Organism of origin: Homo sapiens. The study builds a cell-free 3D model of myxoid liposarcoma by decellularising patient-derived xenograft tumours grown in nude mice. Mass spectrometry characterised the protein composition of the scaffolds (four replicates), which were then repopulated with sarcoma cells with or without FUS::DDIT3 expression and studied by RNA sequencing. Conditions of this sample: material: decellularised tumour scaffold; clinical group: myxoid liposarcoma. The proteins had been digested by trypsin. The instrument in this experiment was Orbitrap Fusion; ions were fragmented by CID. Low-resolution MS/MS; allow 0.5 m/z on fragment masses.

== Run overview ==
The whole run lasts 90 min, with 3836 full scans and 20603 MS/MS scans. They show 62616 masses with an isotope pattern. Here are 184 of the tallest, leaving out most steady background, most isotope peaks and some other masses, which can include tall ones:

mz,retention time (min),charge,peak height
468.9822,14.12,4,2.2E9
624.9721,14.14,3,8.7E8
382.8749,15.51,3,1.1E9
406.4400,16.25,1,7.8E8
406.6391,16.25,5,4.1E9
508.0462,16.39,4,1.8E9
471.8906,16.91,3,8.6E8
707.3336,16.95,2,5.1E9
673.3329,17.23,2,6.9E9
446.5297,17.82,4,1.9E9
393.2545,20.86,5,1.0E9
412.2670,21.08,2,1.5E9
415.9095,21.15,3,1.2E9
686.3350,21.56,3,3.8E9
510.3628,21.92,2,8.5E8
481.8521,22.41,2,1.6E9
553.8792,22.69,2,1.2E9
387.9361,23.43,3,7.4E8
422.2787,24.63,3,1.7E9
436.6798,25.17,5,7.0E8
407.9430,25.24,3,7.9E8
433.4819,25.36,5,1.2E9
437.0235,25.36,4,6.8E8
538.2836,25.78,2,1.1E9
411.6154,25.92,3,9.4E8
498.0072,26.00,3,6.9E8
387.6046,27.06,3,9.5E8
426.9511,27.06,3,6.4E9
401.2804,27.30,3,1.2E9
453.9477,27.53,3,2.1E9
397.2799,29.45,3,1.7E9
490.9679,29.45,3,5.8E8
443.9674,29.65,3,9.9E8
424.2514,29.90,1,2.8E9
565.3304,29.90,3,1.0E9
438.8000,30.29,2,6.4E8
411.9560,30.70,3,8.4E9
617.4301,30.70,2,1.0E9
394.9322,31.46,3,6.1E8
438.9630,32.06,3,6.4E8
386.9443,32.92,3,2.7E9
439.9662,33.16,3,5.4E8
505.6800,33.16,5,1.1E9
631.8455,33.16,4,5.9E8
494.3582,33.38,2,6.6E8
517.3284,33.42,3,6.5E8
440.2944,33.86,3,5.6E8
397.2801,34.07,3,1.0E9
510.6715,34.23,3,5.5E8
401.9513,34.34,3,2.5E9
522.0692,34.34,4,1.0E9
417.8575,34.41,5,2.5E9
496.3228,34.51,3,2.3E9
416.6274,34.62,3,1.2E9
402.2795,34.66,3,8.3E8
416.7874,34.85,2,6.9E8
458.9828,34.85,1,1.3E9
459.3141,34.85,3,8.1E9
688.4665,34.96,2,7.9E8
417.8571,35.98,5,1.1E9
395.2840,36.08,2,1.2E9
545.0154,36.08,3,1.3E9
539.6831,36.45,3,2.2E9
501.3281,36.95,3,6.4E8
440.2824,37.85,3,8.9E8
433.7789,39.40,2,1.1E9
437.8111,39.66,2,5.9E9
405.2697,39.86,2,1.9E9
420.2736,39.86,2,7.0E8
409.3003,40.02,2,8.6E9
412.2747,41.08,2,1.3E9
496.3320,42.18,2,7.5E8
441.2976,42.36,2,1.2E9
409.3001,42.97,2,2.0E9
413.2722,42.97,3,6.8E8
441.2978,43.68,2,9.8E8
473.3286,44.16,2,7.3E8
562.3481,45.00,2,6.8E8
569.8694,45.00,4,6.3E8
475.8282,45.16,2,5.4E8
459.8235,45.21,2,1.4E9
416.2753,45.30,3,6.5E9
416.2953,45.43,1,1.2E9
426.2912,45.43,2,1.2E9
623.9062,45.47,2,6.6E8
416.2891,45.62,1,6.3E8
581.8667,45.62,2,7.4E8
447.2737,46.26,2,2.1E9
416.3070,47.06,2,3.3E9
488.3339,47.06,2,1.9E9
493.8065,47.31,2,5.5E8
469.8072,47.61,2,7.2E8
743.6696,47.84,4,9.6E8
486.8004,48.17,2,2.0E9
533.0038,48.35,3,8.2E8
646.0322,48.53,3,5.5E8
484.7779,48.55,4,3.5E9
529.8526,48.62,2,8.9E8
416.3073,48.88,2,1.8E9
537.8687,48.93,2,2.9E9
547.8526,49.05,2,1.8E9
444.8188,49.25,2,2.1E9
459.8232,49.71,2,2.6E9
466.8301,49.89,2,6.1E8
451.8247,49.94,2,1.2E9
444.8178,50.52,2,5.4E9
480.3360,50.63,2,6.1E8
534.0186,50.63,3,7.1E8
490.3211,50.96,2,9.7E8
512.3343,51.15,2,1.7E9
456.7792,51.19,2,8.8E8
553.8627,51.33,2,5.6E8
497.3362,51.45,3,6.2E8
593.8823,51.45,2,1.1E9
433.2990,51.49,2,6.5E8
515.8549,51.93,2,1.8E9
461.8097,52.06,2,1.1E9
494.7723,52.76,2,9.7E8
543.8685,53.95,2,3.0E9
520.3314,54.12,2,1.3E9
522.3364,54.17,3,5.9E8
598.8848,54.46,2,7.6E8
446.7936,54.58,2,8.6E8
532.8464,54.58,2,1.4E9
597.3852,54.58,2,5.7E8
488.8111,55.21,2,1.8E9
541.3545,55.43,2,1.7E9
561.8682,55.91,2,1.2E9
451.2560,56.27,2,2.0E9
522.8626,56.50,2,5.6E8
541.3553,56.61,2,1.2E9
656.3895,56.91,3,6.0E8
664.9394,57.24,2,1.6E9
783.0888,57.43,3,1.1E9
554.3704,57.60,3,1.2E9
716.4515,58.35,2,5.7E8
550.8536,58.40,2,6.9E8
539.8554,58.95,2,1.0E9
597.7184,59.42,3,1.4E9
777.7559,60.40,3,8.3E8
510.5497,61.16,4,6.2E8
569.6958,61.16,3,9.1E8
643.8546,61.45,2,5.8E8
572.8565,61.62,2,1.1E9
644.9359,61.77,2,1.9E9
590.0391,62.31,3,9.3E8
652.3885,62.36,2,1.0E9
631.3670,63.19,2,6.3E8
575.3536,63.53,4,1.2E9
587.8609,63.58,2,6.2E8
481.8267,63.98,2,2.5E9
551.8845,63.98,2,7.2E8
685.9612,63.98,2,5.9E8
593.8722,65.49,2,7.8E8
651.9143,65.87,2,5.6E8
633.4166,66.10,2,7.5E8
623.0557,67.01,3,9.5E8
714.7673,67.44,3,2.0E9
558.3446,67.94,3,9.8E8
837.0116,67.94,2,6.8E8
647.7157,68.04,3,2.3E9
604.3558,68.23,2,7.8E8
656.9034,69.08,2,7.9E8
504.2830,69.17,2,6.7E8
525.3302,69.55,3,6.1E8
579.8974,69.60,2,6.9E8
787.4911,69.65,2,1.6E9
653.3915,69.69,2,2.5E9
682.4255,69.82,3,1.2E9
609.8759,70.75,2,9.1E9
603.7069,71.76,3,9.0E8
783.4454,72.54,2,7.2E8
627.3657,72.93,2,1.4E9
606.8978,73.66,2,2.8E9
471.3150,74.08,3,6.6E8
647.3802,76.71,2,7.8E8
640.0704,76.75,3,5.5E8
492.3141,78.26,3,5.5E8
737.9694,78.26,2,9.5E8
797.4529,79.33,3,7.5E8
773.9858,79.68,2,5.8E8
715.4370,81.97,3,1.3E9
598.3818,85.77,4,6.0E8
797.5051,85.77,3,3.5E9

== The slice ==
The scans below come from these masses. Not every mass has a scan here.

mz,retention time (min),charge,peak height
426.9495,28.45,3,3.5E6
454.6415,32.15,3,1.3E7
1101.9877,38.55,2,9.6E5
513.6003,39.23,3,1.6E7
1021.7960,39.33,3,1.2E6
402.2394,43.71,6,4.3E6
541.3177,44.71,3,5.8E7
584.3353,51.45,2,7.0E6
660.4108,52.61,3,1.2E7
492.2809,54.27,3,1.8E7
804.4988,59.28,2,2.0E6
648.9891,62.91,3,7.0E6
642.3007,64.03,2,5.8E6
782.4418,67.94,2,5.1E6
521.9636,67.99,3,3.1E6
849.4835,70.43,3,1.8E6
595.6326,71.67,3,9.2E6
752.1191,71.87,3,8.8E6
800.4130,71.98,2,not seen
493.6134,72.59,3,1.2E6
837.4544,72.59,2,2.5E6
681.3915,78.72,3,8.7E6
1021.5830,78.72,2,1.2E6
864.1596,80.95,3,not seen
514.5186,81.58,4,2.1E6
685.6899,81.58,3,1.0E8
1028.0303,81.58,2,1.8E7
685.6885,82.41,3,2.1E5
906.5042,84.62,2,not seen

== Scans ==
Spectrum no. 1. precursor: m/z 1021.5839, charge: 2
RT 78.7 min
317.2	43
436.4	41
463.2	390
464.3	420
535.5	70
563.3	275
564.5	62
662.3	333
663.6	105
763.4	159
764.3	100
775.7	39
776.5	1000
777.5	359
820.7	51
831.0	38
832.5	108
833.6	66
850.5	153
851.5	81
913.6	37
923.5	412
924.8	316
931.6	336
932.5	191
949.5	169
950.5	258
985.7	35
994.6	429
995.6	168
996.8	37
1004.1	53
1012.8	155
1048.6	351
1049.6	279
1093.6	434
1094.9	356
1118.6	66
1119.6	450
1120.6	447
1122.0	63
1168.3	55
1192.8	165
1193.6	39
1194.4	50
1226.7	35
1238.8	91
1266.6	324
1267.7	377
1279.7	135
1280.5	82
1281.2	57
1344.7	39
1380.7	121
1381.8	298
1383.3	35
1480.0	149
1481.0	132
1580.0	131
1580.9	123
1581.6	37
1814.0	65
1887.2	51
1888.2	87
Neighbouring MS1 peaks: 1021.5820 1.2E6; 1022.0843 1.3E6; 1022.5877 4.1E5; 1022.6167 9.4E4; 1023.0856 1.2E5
Marked peaks: y2 at 463.2 | y5 at 776.5 | y6 at 923.5 | y7 at 994.6 | y8 at 1093.6 | y9 at 1192.8 | y10 at 1279.7 | y11 at 1380.7 | y12 at 1480.0 | b1 at 317.2 | b2 at 464.3 | b3 at 563.3 | b4 at 662.3 | b5 at 763.4 | b6 at 850.5 | b7 at 949.5 | b8 at 1048.6 | b9 at 1119.6 | b10 at 1266.6 | b13 at 1580.0 | b6-H2O at 832.5 | b7-H2O at 931.6 | a2 at 436.4 | a3 at 535.5 | a10 at 1238.8 | precursor-H2O²⁺ at 1012.8 | b5 iso1 at 764.3 | y5 iso1 at 777.5 | b6-H2O iso1 at 833.6 | b6 iso1 at 851.5 | b7-H2O iso1 at 932.5 | y7 iso1 at 995.6 | b8 iso1 at 1049.6 | y12 iso1 at 1481.0 | b13 iso1 at 1580.9
Candidates, best first:
#1 [TMT6plex]-SFVVTSVVAFPTDSK[TMT6plex]: confident, 99%

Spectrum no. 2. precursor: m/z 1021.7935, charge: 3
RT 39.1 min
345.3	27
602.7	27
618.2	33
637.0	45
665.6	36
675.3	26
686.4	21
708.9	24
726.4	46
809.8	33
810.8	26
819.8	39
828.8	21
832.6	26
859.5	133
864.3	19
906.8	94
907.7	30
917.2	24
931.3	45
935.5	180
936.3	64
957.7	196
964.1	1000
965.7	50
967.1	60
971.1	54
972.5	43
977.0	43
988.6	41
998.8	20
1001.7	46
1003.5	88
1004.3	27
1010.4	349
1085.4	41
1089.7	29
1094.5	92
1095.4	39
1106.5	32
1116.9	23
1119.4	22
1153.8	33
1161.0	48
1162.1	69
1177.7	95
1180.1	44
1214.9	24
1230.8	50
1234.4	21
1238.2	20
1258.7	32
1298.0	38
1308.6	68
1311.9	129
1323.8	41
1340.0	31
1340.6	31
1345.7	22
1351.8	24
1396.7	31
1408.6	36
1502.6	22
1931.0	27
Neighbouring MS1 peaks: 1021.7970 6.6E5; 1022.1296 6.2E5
Marked peaks: y19 at 1345.7 | y22²⁺ at 819.8 | y31²⁺ at 1119.4 | y37²⁺ at 1351.8 | b19²⁺ at 859.5 | b33²⁺ at 1323.8 | y9-NH3 at 686.4 | y15-H2O at 1085.4 | b9-H2O at 935.5 | a16 at 1396.7 | b9-H2O iso1 at 936.3
Candidates, best first:
#1 [TMT6plex]-MAAPAPGAGAASGGAGC[Methylthio]SGGGAGAGAGSGSGAAGAGGR as its M+1 isotope: possible, 60%

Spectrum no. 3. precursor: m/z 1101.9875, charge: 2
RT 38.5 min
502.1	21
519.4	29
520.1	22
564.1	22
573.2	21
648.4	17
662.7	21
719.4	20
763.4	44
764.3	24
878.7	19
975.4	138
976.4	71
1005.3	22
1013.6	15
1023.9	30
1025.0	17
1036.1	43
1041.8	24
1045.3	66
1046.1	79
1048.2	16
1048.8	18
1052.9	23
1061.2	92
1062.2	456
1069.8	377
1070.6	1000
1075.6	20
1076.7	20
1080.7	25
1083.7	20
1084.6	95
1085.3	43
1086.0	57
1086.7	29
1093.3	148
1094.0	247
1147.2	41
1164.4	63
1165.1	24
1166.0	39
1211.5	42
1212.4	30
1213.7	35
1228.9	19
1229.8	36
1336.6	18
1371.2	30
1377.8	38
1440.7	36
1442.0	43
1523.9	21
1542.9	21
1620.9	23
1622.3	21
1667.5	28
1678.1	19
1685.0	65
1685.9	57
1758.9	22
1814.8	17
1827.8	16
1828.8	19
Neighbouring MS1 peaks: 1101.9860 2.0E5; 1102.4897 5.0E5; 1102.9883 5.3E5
Marked peaks: y4 at 519.4 | y12 at 1440.7 | b5 at 763.4 | b7 at 975.4 | y10-NH3 at 1211.5 | precursor-H2O²⁺ at 1093.3 | b5 iso1 at 764.3 | b7 iso1 at 976.4 | y10-NH3 iso1 at 1212.4
Candidates, best first:
#1 [TMT6plex]-ESSETPDQFM[Oxidation]TADETRN: possible, 60%

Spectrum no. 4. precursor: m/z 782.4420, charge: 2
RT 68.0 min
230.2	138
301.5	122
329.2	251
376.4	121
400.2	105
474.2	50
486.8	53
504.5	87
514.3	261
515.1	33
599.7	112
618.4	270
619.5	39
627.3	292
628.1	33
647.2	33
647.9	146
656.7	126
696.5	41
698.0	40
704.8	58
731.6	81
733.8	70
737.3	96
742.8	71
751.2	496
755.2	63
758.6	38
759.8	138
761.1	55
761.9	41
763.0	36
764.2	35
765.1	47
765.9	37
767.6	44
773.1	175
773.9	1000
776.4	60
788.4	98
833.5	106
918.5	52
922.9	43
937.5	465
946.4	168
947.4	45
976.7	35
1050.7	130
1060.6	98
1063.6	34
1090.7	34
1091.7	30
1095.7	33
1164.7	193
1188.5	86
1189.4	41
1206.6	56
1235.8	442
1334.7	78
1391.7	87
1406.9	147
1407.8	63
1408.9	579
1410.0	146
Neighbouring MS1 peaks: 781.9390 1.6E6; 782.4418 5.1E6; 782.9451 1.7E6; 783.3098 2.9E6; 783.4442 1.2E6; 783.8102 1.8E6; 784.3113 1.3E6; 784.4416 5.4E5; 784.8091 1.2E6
Marked peaks: y1 at 376.4 | y2 at 504.5 | y3 at 618.4 | y4 at 731.6 | y5 at 788.4 | y6 at 937.5 | y7 at 1050.7 | y8 at 1164.7 | y9 at 1235.8 | b1 at 329.2 | b2 at 400.2 | b3 at 514.3 | b4 at 627.3 | b5 at 776.4 | b6 at 833.5 | b7 at 946.4 | b8 at 1060.6 | b9 at 1188.5 | a7 at 918.5 | precursor-H2O²⁺ at 773.9 | y3 iso1 at 619.5 | b7 iso1 at 947.4 | b9 iso1 at 1189.4
Candidates, best first:
#1 [TMT6plex]-VANLC[Methylthio]GINQK[TMT6plex]: confident, 99%

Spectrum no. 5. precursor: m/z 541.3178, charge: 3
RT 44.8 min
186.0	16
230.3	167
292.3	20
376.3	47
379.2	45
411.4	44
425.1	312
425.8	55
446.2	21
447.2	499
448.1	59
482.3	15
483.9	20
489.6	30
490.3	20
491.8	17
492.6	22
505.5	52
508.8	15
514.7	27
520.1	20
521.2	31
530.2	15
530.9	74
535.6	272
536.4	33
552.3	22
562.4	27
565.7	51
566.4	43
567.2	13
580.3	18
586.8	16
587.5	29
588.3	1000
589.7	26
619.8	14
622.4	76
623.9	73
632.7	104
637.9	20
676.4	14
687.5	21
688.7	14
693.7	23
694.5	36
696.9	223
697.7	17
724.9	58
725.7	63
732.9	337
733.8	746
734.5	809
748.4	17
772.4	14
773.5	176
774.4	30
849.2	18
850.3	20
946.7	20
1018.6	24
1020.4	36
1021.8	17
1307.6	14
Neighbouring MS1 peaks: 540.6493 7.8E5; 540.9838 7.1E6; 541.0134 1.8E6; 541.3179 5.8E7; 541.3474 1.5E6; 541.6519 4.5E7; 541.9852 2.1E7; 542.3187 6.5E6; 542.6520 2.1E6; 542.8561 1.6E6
Marked peaks: y1 at 376.3 | y2 at 447.2 | y3 at 562.4 | y4 at 676.4 | y5 at 773.5 | y7²⁺ at 622.4 | b1 at 379.2 | b3²⁺ at 425.1 | b4 at 946.7 | b5²⁺ at 530.9 | b6²⁺ at 588.3 | b7²⁺ at 623.9 | precursor-H2O³⁺ at 535.6 | y2 iso1 at 448.1 | y5 iso1 at 774.4
Candidates, best first:
#1 [TMT6plex]-C[Methylthio]IK[TMT6plex]PNDAK[TMT6plex]: confident, 99%

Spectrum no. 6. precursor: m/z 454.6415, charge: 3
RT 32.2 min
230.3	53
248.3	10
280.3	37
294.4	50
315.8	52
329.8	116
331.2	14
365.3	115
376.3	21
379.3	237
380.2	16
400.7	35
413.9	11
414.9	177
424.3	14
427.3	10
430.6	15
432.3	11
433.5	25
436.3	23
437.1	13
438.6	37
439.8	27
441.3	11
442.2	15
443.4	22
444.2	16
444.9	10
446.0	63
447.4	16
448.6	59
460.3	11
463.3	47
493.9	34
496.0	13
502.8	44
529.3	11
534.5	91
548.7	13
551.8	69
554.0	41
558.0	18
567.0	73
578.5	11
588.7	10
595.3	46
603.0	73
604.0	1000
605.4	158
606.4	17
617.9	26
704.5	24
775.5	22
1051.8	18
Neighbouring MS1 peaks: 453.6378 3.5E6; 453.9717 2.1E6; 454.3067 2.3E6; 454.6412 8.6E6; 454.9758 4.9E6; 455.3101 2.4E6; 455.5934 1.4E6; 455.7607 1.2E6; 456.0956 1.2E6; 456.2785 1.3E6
Marked peaks: y1 at 376.3 | y2 at 463.3 | y3 at 534.5 | y5 at 704.5 | b2²⁺ at 329.8 | b3²⁺ at 365.3 | b4²⁺ at 414.9 | b6²⁺ at 493.9
Candidates, best first:
#1 [TMT6plex]-AK[TMT6plex]AVASK[TMT6plex]: probable, 95%

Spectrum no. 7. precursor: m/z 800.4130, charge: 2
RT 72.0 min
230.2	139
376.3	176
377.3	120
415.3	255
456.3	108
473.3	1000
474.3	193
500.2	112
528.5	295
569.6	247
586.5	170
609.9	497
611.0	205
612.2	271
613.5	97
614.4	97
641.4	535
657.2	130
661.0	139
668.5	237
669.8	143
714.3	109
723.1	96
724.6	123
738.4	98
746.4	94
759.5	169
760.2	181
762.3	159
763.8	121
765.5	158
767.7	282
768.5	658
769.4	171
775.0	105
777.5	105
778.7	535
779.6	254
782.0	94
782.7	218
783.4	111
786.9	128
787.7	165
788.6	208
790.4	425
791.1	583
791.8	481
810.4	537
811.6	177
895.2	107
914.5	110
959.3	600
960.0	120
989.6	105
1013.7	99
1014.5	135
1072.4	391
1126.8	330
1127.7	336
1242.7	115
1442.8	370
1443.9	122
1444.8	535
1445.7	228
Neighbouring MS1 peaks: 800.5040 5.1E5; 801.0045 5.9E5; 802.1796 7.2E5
Marked peaks: y1 at 376.3 | y3 at 612.2 | y5 at 810.4 | y6 at 959.3 | y7 at 1072.4 | b2 at 415.3 | b3 at 528.5 | b4 at 641.4 | b5 at 790.4 | a3 at 500.2 | a4 at 613.5 | precursor-H2O²⁺ at 791.1 | y5 iso1 at 811.6
Candidates, best first:
#1 [TMT6plex]-GQLLC[Methylthio]PTC[Methylthio]SK[TMT6plex]: confident, 99%

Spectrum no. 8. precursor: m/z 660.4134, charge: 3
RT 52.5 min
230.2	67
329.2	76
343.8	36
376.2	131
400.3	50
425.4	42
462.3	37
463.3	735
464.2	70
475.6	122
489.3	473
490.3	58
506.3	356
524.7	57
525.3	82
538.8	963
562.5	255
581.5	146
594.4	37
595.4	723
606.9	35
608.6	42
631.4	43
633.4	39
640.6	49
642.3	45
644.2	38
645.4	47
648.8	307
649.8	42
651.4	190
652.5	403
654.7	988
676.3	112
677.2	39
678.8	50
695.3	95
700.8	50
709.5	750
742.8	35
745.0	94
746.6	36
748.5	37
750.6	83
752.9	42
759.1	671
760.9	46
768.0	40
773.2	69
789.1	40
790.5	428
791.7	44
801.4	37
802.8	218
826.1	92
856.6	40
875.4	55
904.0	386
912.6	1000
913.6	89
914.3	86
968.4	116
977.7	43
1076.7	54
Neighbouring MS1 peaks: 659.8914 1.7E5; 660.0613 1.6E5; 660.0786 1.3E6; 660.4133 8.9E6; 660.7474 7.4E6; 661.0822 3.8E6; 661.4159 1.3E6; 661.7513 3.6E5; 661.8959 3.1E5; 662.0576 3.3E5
Marked peaks: y1 at 376.2 | y2 at 463.3 | y3 at 562.5 | y4 at 676.3 | y5 at 790.5 | y10²⁺ at 826.1 | b1 at 329.2 | b2²⁺ at 343.8 | b3²⁺ at 425.4 | b4 at 977.7 | b4²⁺ at 489.3 | b5 at 1076.7 | b5²⁺ at 538.8 | b6²⁺ at 595.4 | b7²⁺ at 652.5 | b8²⁺ at 709.5 | b9²⁺ at 759.1 | b10²⁺ at 802.8 | precursor-H2O³⁺ at 654.7 | y2 iso1 at 464.2 | y4 iso1 at 677.2
Candidates, best first:
#1 [TMT6plex]-VK[TMT6plex]YQVINNVSK[TMT6plex]: confident, 99%

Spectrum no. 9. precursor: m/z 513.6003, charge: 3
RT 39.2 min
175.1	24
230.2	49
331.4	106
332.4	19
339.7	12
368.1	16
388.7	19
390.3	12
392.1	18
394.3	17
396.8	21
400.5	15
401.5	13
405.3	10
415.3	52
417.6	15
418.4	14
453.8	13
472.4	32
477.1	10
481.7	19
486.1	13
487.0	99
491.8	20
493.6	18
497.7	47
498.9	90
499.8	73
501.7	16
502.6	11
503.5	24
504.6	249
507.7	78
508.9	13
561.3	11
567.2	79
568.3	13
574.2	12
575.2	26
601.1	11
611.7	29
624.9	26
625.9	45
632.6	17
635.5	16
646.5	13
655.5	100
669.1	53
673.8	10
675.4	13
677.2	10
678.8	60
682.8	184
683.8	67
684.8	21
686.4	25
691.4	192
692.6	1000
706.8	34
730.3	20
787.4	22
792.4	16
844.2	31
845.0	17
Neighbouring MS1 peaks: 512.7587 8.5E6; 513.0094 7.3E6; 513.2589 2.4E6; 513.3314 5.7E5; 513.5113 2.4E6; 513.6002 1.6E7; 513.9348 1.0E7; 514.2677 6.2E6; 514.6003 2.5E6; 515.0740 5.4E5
Marked peaks: y1 at 175.1 | y6²⁺ at 487.0 | y8²⁺ at 611.7 | b3 at 567.2 | b4 at 730.3 | b5 at 787.4 | b6 at 844.2 | b7²⁺ at 504.6 | b8²⁺ at 682.8 | precursor-H2O³⁺ at 507.7 | b3 iso1 at 568.3
Candidates, best first:
#1 [TMT6plex]-STC[Methylthio]YGGYK[TMT6plex]R: confident, 99%

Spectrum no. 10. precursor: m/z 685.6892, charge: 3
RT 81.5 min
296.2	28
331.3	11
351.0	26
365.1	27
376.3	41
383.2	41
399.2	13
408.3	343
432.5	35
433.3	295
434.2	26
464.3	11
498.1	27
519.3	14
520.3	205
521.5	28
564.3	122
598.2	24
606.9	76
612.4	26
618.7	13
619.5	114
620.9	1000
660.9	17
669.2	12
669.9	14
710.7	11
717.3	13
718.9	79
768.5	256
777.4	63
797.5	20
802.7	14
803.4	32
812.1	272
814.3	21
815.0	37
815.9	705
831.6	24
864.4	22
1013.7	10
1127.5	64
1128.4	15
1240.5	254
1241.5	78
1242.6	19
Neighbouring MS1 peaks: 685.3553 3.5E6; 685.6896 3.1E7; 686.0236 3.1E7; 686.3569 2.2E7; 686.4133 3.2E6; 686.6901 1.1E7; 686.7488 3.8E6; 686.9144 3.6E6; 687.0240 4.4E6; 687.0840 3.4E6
Marked peaks: y1 at 376.3 | y2 at 433.3 | y3 at 520.3 | y4 at 619.5 | y6²⁺ at 408.3 | y13²⁺ at 814.3 | b5 at 777.4 | b6 at 864.4 | b8 at 1127.5 | b8²⁺ at 564.3 | b9 at 1240.5 | b9²⁺ at 620.9 | b11²⁺ at 718.9 | b12²⁺ at 768.5 | b13²⁺ at 812.1 | y6-H2O at 797.5 | b14-H2O²⁺ at 831.6 | y2 iso1 at 434.2 | y3 iso1 at 521.5 | b8 iso1 at 1128.4 | b9 iso1 at 1241.5
Candidates, best first:
#1 [TMT6plex]-TPC[Methylthio]TVSC[Methylthio]NIPVVSGK[TMT6plex]: confident, 99%

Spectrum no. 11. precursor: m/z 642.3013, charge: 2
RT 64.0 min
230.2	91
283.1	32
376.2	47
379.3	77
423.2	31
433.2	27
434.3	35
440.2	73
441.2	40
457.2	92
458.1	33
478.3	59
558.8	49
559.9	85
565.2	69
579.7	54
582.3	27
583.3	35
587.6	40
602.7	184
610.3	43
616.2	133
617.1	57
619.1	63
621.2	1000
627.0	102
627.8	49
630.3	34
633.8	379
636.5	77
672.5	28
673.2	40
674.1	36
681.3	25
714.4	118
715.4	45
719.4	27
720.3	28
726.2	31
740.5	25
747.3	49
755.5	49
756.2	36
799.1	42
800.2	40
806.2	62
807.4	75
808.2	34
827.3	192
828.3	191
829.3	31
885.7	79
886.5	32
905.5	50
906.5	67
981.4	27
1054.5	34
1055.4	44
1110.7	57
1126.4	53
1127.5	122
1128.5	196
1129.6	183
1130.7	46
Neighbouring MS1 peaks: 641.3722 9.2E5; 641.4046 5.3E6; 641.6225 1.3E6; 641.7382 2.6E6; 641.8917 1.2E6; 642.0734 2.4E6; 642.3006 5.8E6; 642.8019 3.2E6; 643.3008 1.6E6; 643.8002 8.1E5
Marked peaks: y4 at 457.2 | y6 at 719.4 | y7 at 806.2 | y8 at 905.5 | b1 at 379.3 | b2 at 478.3 | b3 at 565.2 | b4 at 714.4 | b5 at 827.3 | b7 at 981.4 | y4-NH3 at 440.2 | b6-H2O at 906.5 | y4 iso1 at 458.1 | b4 iso1 at 715.4
Candidates, best first:
#1 [TMT6plex]-C[Methylthio]VSC[Methylthio]LPGQR: confident, 99%

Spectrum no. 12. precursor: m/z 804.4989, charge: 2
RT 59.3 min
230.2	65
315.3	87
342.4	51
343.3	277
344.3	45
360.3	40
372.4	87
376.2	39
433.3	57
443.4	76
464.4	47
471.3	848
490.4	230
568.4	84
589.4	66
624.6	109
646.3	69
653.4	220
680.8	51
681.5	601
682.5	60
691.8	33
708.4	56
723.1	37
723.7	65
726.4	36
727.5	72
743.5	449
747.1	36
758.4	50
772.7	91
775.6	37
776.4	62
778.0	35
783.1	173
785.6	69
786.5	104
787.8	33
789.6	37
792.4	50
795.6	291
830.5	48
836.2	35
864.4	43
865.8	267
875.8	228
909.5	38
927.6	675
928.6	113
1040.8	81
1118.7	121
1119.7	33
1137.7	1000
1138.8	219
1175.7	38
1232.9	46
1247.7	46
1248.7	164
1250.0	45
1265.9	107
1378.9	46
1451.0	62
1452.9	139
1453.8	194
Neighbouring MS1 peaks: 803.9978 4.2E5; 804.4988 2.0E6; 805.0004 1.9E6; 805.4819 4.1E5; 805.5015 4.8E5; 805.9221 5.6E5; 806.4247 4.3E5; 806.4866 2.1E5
Marked peaks: y2 at 433.3 | y3 at 490.4 | y4 at 589.4 | y5 at 646.3 | y6 at 743.5 | y6²⁺ at 372.4 | y7 at 830.5 | y8 at 927.6 | y8²⁺ at 464.4 | y9 at 1040.8 | y10 at 1137.7 | y11 at 1265.9 | b1 at 343.3 | b2 at 471.3 | b3 at 568.4 | b4 at 681.5 | b9 at 1118.7 | b10 at 1175.7 | y6-NH3 at 726.4 | y8-H2O at 909.5 | y11-H2O at 1247.7 | y11-NH3 at 1248.7 | y11-H2O²⁺ at 624.6 | a1 at 315.3 | a2 at 443.4 | a4 at 653.4 | precursor-H2O²⁺ at 795.6 | b4 iso1 at 682.5 | y8 iso1 at 928.6 | y10 iso1 at 1138.8
Candidates, best first:
#1 [TMT6plex]-LQPLPSPGVGGK[TMT6plex]: confident, 99%

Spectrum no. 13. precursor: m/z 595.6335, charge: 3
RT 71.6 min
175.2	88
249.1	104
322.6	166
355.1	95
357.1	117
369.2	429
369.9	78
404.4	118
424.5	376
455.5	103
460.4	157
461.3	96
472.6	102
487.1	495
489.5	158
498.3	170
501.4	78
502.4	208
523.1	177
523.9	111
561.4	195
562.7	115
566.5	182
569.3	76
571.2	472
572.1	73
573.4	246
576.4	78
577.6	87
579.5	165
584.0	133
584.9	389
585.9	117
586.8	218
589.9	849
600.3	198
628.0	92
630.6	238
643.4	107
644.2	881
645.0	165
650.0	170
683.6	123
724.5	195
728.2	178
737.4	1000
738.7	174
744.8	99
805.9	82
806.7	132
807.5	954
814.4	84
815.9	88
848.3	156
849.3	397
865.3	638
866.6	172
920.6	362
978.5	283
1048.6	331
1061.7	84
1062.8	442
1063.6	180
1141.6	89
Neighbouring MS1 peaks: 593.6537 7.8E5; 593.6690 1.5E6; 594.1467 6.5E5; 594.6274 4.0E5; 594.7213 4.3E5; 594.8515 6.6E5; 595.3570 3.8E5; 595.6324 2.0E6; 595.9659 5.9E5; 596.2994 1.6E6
Marked peaks: y1 at 175.2 | y3 at 487.1 | y4 at 600.3 | y5 at 737.4 | y5²⁺ at 369.2 | y7 at 978.5 | y8 at 1141.6 | y8²⁺ at 571.2 | b3 at 502.4 | b4 at 573.4 | b6 at 807.5 | b6²⁺ at 404.4 | b7 at 920.6 | b8 at 1048.6 | b10²⁺ at 650.0 | b11²⁺ at 724.5 | b12²⁺ at 805.9 | precursor-H2O³⁺ at 589.9
Candidates, best first:
#1 [TMT6plex]-SNAAAYLQHLC[Methylthio]YR: confident, 99%

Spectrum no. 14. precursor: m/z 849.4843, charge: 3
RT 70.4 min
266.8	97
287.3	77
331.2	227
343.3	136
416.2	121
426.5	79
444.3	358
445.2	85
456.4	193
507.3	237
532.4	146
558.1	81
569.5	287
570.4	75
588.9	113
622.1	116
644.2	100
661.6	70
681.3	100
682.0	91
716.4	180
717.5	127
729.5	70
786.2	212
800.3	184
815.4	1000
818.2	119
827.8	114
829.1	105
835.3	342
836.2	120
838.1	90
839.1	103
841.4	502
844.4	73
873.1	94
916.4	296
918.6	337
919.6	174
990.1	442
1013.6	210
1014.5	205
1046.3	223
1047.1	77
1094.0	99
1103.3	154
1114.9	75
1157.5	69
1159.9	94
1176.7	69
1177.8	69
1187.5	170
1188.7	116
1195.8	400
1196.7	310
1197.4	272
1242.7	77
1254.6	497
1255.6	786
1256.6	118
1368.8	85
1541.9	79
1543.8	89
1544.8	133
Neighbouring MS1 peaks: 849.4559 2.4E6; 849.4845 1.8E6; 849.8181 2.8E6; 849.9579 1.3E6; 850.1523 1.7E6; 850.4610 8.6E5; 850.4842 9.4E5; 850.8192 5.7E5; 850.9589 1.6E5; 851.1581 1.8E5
Marked peaks: no ion series assigned
Candidates, best first: not identified

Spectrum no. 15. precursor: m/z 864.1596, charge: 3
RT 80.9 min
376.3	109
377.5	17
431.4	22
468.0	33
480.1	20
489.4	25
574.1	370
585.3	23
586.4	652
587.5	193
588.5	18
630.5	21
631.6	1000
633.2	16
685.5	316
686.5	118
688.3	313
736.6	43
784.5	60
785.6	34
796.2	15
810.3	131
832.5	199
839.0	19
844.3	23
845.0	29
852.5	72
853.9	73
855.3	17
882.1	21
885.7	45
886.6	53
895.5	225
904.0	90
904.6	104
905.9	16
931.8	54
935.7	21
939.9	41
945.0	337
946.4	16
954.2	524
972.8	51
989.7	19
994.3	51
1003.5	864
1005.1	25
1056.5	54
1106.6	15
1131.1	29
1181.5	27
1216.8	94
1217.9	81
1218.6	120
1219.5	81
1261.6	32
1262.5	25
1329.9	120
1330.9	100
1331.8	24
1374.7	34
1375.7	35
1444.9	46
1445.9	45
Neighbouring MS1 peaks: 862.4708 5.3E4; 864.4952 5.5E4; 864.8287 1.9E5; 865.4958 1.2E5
Marked peaks: y1 at 376.3 | y2 at 489.4 | y3 at 586.4 | y4 at 685.5 | y5 at 784.5 | y6 at 885.7 | y9 at 1216.8 | y10 at 1329.9 | y11 at 1444.9 | y16²⁺ at 1131.1 | b6²⁺ at 574.1 | b7 at 1261.6 | b7²⁺ at 631.6 | b8 at 1374.7 | b8²⁺ at 688.3 | b9²⁺ at 736.6 | b10²⁺ at 810.3 | b11²⁺ at 853.9 | b12²⁺ at 904.0 | b14²⁺ at 1003.5 | b12-NH3²⁺ or b12-H2O²⁺ at 895.5 | b13-H2O²⁺ or b13-NH3²⁺ at 945.0 | y3 iso1 at 587.5 | y4 iso1 at 686.5 | y5 iso1 at 785.6 | y9 iso1 at 1217.9 | b7 iso1 at 1262.5 | y10 iso1 at 1330.9 | b8 iso1 at 1375.7 | y11 iso1 at 1445.9
Candidates, best first:
#1 [TMT6plex]-TC[Methylthio]PK[TMT6plex]PDDLPFSTVVPLK[TMT6plex]: confident, 99%

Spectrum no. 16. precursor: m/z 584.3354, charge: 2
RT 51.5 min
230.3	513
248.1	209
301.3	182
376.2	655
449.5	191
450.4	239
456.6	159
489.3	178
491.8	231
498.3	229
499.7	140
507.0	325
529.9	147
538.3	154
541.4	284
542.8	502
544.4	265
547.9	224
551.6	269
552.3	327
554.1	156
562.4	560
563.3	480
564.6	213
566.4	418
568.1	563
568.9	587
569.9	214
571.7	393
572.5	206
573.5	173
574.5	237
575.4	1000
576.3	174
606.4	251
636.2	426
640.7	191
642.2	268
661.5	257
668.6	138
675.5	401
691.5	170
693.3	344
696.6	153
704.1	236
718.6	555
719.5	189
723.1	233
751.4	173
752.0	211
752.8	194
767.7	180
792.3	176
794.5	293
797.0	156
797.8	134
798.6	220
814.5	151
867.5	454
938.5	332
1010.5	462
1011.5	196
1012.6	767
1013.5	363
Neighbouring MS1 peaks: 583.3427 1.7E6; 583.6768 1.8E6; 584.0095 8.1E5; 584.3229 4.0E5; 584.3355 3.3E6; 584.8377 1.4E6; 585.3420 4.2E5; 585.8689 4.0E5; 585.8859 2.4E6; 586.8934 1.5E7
Marked peaks: y1 at 376.2 | y3 at 562.4 | y4 at 661.5 | y5 at 718.6 | y6 at 867.5 | b1 at 301.3 | b4 at 606.4 | b5 at 693.3 | b6 at 792.3 | y3-H2O at 544.4 | b3-H2O at 489.3 | precursor-H2O²⁺ at 575.4 | y5 iso1 at 719.5
Candidates, best first:
#1 [TMT6plex]-AC[Methylthio]GVSVK[TMT6plex]: confident, 99%

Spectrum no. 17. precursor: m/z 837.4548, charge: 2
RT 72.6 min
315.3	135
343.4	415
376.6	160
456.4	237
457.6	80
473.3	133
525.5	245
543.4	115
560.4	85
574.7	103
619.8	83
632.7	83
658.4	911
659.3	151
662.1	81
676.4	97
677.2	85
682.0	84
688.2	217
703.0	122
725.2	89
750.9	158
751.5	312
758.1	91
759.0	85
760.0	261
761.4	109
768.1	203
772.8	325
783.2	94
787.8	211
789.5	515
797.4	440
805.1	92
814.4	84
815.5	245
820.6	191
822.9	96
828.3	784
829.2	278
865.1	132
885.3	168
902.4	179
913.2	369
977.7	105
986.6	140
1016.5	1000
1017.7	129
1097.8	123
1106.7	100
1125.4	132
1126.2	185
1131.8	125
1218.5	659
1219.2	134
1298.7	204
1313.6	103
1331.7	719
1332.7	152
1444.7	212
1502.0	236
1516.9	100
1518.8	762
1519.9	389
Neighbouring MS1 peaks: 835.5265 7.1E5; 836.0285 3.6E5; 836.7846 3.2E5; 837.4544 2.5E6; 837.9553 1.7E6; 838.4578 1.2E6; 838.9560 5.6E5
Marked peaks: y1 at 376.6 | y3 at 688.2 | y4 at 789.5 | y5 at 902.4 | y6 at 1016.5 | y8 at 1218.5 | y9 at 1331.7 | b1 at 343.4 | b2 at 456.4 | b3 at 543.4 | b4 at 658.4 | b7 at 986.6 | b9 at 1298.7 | y9-H2O at 1313.6 | a1 at 315.3 | b3-H2O or y2 at 525.5 | y7 or b8-H2O at 1131.8 | precursor-H2O²⁺ at 828.3 | b2 iso1 at 457.6 | b4 iso1 at 659.3 | y6 iso1 at 1017.7 | y9 iso1 at 1332.7
Candidates, best first:
#1 [TMT6plex]-IISDNLTYC[Methylthio]K[TMT6plex]: confident, 99%

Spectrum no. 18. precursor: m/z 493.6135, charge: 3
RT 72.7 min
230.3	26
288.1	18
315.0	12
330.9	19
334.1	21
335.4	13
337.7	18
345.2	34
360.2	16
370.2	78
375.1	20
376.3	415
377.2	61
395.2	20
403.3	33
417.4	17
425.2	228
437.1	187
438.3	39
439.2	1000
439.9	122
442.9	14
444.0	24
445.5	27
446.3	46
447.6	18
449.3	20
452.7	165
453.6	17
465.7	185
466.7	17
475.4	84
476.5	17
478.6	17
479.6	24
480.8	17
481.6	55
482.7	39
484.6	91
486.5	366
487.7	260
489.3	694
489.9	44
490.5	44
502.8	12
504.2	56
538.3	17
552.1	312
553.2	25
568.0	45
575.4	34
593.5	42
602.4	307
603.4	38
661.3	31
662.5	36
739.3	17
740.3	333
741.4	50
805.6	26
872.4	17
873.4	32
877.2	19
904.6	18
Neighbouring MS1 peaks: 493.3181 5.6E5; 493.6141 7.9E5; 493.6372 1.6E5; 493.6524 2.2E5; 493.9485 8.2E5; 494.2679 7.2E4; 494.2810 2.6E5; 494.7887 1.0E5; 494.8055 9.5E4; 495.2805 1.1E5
Marked peaks: y1 at 376.3 | y2 at 489.3 | y3 at 602.4 | y4²⁺ at 370.2 | y5²⁺ at 444.0 | y7²⁺ at 568.0 | b1 at 345.2 | b4 at 740.3 | b5²⁺ at 439.2 | b7²⁺ at 552.1 | y1 iso1 at 377.2 | y3 iso1 at 603.4 | b4 iso1 at 741.4
Candidates, best first:
#1 [TMT6plex]-DVC[Methylthio]FHLLK[TMT6plex]: confident, 99%

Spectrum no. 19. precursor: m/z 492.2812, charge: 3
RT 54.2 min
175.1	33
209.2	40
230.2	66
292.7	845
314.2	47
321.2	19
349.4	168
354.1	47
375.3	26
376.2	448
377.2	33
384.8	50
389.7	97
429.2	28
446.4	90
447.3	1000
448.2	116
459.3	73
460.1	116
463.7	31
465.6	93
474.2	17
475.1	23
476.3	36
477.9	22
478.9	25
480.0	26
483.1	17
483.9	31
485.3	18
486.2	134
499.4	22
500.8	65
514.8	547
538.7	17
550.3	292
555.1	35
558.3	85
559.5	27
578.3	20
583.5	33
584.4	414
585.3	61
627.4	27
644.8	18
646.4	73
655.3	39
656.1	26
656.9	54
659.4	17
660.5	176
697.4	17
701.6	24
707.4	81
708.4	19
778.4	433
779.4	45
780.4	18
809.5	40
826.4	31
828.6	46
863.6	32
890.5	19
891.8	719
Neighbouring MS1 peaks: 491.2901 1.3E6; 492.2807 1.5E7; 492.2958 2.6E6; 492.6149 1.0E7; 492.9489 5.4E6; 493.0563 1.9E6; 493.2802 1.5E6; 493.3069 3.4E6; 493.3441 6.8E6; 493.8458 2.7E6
Marked peaks: no ion series assigned
Candidates, best first: unassigned

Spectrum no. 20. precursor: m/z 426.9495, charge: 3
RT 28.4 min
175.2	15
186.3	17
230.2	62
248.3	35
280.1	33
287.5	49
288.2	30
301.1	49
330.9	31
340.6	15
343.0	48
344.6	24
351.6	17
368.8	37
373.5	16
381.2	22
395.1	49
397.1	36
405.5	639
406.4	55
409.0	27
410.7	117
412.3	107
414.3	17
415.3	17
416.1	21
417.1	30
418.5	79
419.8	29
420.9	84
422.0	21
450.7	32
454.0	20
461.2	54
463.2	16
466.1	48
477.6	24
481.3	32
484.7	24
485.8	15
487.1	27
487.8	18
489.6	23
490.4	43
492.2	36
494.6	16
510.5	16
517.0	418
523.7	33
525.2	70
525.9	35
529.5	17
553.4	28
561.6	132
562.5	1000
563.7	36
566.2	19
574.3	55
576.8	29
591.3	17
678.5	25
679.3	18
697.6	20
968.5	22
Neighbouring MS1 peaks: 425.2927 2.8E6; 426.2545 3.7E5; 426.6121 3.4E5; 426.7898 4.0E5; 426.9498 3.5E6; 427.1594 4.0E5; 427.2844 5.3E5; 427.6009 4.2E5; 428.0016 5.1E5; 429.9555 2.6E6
Marked peaks: no ion series assigned
Candidates, best first: not identified

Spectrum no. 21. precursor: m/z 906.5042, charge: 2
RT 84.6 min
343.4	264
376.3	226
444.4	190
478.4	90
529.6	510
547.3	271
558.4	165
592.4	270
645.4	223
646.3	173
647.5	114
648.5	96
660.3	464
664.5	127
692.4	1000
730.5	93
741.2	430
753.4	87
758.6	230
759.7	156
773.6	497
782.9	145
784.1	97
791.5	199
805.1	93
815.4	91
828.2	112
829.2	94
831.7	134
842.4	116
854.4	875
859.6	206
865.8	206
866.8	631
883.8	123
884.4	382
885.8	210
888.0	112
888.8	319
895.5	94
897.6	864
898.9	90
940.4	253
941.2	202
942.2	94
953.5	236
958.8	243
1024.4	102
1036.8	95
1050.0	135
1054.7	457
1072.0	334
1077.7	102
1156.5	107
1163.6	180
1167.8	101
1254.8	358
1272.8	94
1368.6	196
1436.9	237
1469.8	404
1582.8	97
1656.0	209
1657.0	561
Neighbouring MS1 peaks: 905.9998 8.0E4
Marked peaks: y1 at 376.3 | y3 at 592.4 | y4 at 741.2 | y5 at 854.4 | y6 at 953.5 | y7 at 1054.7 | y8 at 1167.8 | y9 at 1254.8 | y10 at 1368.6 | y11 at 1469.8 | b1 at 343.4 | b2 at 444.4 | b3 at 558.4 | b4 at 645.4 | b5 at 758.6 | b6 at 859.6 | b7 at 958.8 | b8 at 1072.0 | b11 at 1436.9 | a5 at 730.5 | precursor-H2O²⁺ at 897.6
Candidates, best first:
#1 [TMT6plex]-ITNSLTVLC[Methylthio]SEK[TMT6plex]: confident, 99%

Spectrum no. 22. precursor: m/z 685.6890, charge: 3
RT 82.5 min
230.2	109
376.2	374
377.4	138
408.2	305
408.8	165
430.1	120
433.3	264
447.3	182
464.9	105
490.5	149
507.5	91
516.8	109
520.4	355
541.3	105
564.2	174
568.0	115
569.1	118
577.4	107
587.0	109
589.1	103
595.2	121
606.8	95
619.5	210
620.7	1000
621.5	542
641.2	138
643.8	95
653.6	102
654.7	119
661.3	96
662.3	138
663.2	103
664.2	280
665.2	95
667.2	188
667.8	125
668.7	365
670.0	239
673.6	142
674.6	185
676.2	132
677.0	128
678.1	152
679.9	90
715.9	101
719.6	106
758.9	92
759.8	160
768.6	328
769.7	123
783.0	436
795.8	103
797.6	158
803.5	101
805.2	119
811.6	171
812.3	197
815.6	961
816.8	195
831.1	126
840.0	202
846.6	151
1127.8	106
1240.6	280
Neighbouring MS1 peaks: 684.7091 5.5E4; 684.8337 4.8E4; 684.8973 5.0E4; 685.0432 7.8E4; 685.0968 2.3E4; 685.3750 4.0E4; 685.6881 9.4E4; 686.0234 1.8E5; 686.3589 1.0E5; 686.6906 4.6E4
Same precursor as scan 10. The peaks in common include scan 10's b9²⁺, b12²⁺, b13²⁺, y1, y2, y3, y4 and y6²⁺.
Marked peaks: y1 at 376.2 | y2 at 433.3 | y3 at 520.4 | y4 at 619.5 | y6 at 815.6 | y6²⁺ at 408.2 | y7²⁺ at 464.9 | b3 at 577.4 | b7²⁺ at 507.5 | b8²⁺ at 564.2 | b9 at 1240.6 | b9²⁺ at 620.7 | b12²⁺ at 768.6 | b13²⁺ at 812.3 | precursor-H2O³⁺ at 679.9
Candidates, best first:
#1 [TMT6plex]-TPC[Methylthio]TVSC[Methylthio]NIPVVSGK[TMT6plex]: confident, 99%

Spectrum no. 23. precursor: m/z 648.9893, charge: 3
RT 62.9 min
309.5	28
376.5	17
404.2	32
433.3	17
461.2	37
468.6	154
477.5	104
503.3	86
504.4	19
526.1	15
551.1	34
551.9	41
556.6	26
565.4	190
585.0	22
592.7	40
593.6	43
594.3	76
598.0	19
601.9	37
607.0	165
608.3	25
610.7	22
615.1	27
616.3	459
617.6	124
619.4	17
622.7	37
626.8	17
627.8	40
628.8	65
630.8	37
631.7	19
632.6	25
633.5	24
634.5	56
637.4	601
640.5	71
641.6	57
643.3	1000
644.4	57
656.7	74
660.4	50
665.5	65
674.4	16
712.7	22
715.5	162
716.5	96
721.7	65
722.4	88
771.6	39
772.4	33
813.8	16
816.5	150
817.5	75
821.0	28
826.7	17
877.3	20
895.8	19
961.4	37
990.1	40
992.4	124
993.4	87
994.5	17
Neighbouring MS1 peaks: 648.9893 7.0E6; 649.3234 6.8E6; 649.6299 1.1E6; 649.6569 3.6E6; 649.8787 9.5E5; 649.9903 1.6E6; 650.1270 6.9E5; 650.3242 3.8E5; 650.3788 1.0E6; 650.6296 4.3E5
Marked peaks: y3 at 404.2 | y4 at 503.3 | y6 at 715.5 | y7 at 816.5 | y8²⁺ at 477.5 | b5 at 877.3 | b6 at 992.4 | b7²⁺ at 565.4 | b8-H2O²⁺ at 607.0 | precursor-H2O³⁺ at 643.3 | y4 iso1 at 504.4 | y6 iso1 at 716.5 | y7 iso1 at 817.5 | b6 iso1 at 993.4
Candidates, best first:
#1 [TMT6plex]-YSFC[Methylthio]TDHTVLVQTR: confident, 99%

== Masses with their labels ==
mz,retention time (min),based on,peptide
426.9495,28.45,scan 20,unknown
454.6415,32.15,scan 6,[TMT6plex]-AK[TMT6plex]AVASK[TMT6plex]
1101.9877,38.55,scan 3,[TMT6plex]-ESSETPDQFM[Oxidation]TADETRN (uncertain)
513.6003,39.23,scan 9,[TMT6plex]-STC[Methylthio]YGGYK[TMT6plex]R
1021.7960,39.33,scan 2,[TMT6plex]-MAAPAPGAGAASGGAGC[Methylthio]SGGGAGAGAGSGSGAAGAGGR as its M+1 isotope (uncertain)
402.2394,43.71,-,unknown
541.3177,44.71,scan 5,[TMT6plex]-C[Methylthio]IK[TMT6plex]PNDAK[TMT6plex]
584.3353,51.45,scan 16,[TMT6plex]-AC[Methylthio]GVSVK[TMT6plex]
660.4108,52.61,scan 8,[TMT6plex]-VK[TMT6plex]YQVINNVSK[TMT6plex]
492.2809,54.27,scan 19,unknown
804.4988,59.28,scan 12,[TMT6plex]-LQPLPSPGVGGK[TMT6plex]
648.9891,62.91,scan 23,[TMT6plex]-YSFC[Methylthio]TDHTVLVQTR
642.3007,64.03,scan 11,[TMT6plex]-C[Methylthio]VSC[Methylthio]LPGQR
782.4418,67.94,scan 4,[TMT6plex]-VANLC[Methylthio]GINQK[TMT6plex]
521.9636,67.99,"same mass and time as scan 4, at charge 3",[TMT6plex]-VANLC[Methylthio]GINQK[TMT6plex]
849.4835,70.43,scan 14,unknown
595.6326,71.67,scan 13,[TMT6plex]-SNAAAYLQHLC[Methylthio]YR
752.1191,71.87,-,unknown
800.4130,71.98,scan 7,[TMT6plex]-GQLLC[Methylthio]PTC[Methylthio]SK[TMT6plex]
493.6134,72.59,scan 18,[TMT6plex]-DVC[Methylthio]FHLLK[TMT6plex]
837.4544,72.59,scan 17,[TMT6plex]-IISDNLTYC[Methylthio]K[TMT6plex]
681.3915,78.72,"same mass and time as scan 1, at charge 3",[TMT6plex]-SFVVTSVVAFPTDSK[TMT6plex]
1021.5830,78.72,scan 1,[TMT6plex]-SFVVTSVVAFPTDSK[TMT6plex]
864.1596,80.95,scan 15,[TMT6plex]-TC[Methylthio]PK[TMT6plex]PDDLPFSTVVPLK[TMT6plex]
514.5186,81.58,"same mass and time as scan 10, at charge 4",[TMT6plex]-TPC[Methylthio]TVSC[Methylthio]NIPVVSGK[TMT6plex]
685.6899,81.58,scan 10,[TMT6plex]-TPC[Methylthio]TVSC[Methylthio]NIPVVSGK[TMT6plex]
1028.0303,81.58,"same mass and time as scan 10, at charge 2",[TMT6plex]-TPC[Methylthio]TVSC[Methylthio]NIPVVSGK[TMT6plex]
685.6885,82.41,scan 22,[TMT6plex]-TPC[Methylthio]TVSC[Methylthio]NIPVVSGK[TMT6plex]
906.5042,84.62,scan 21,[TMT6plex]-ITNSLTVLC[Methylthio]SEK[TMT6plex]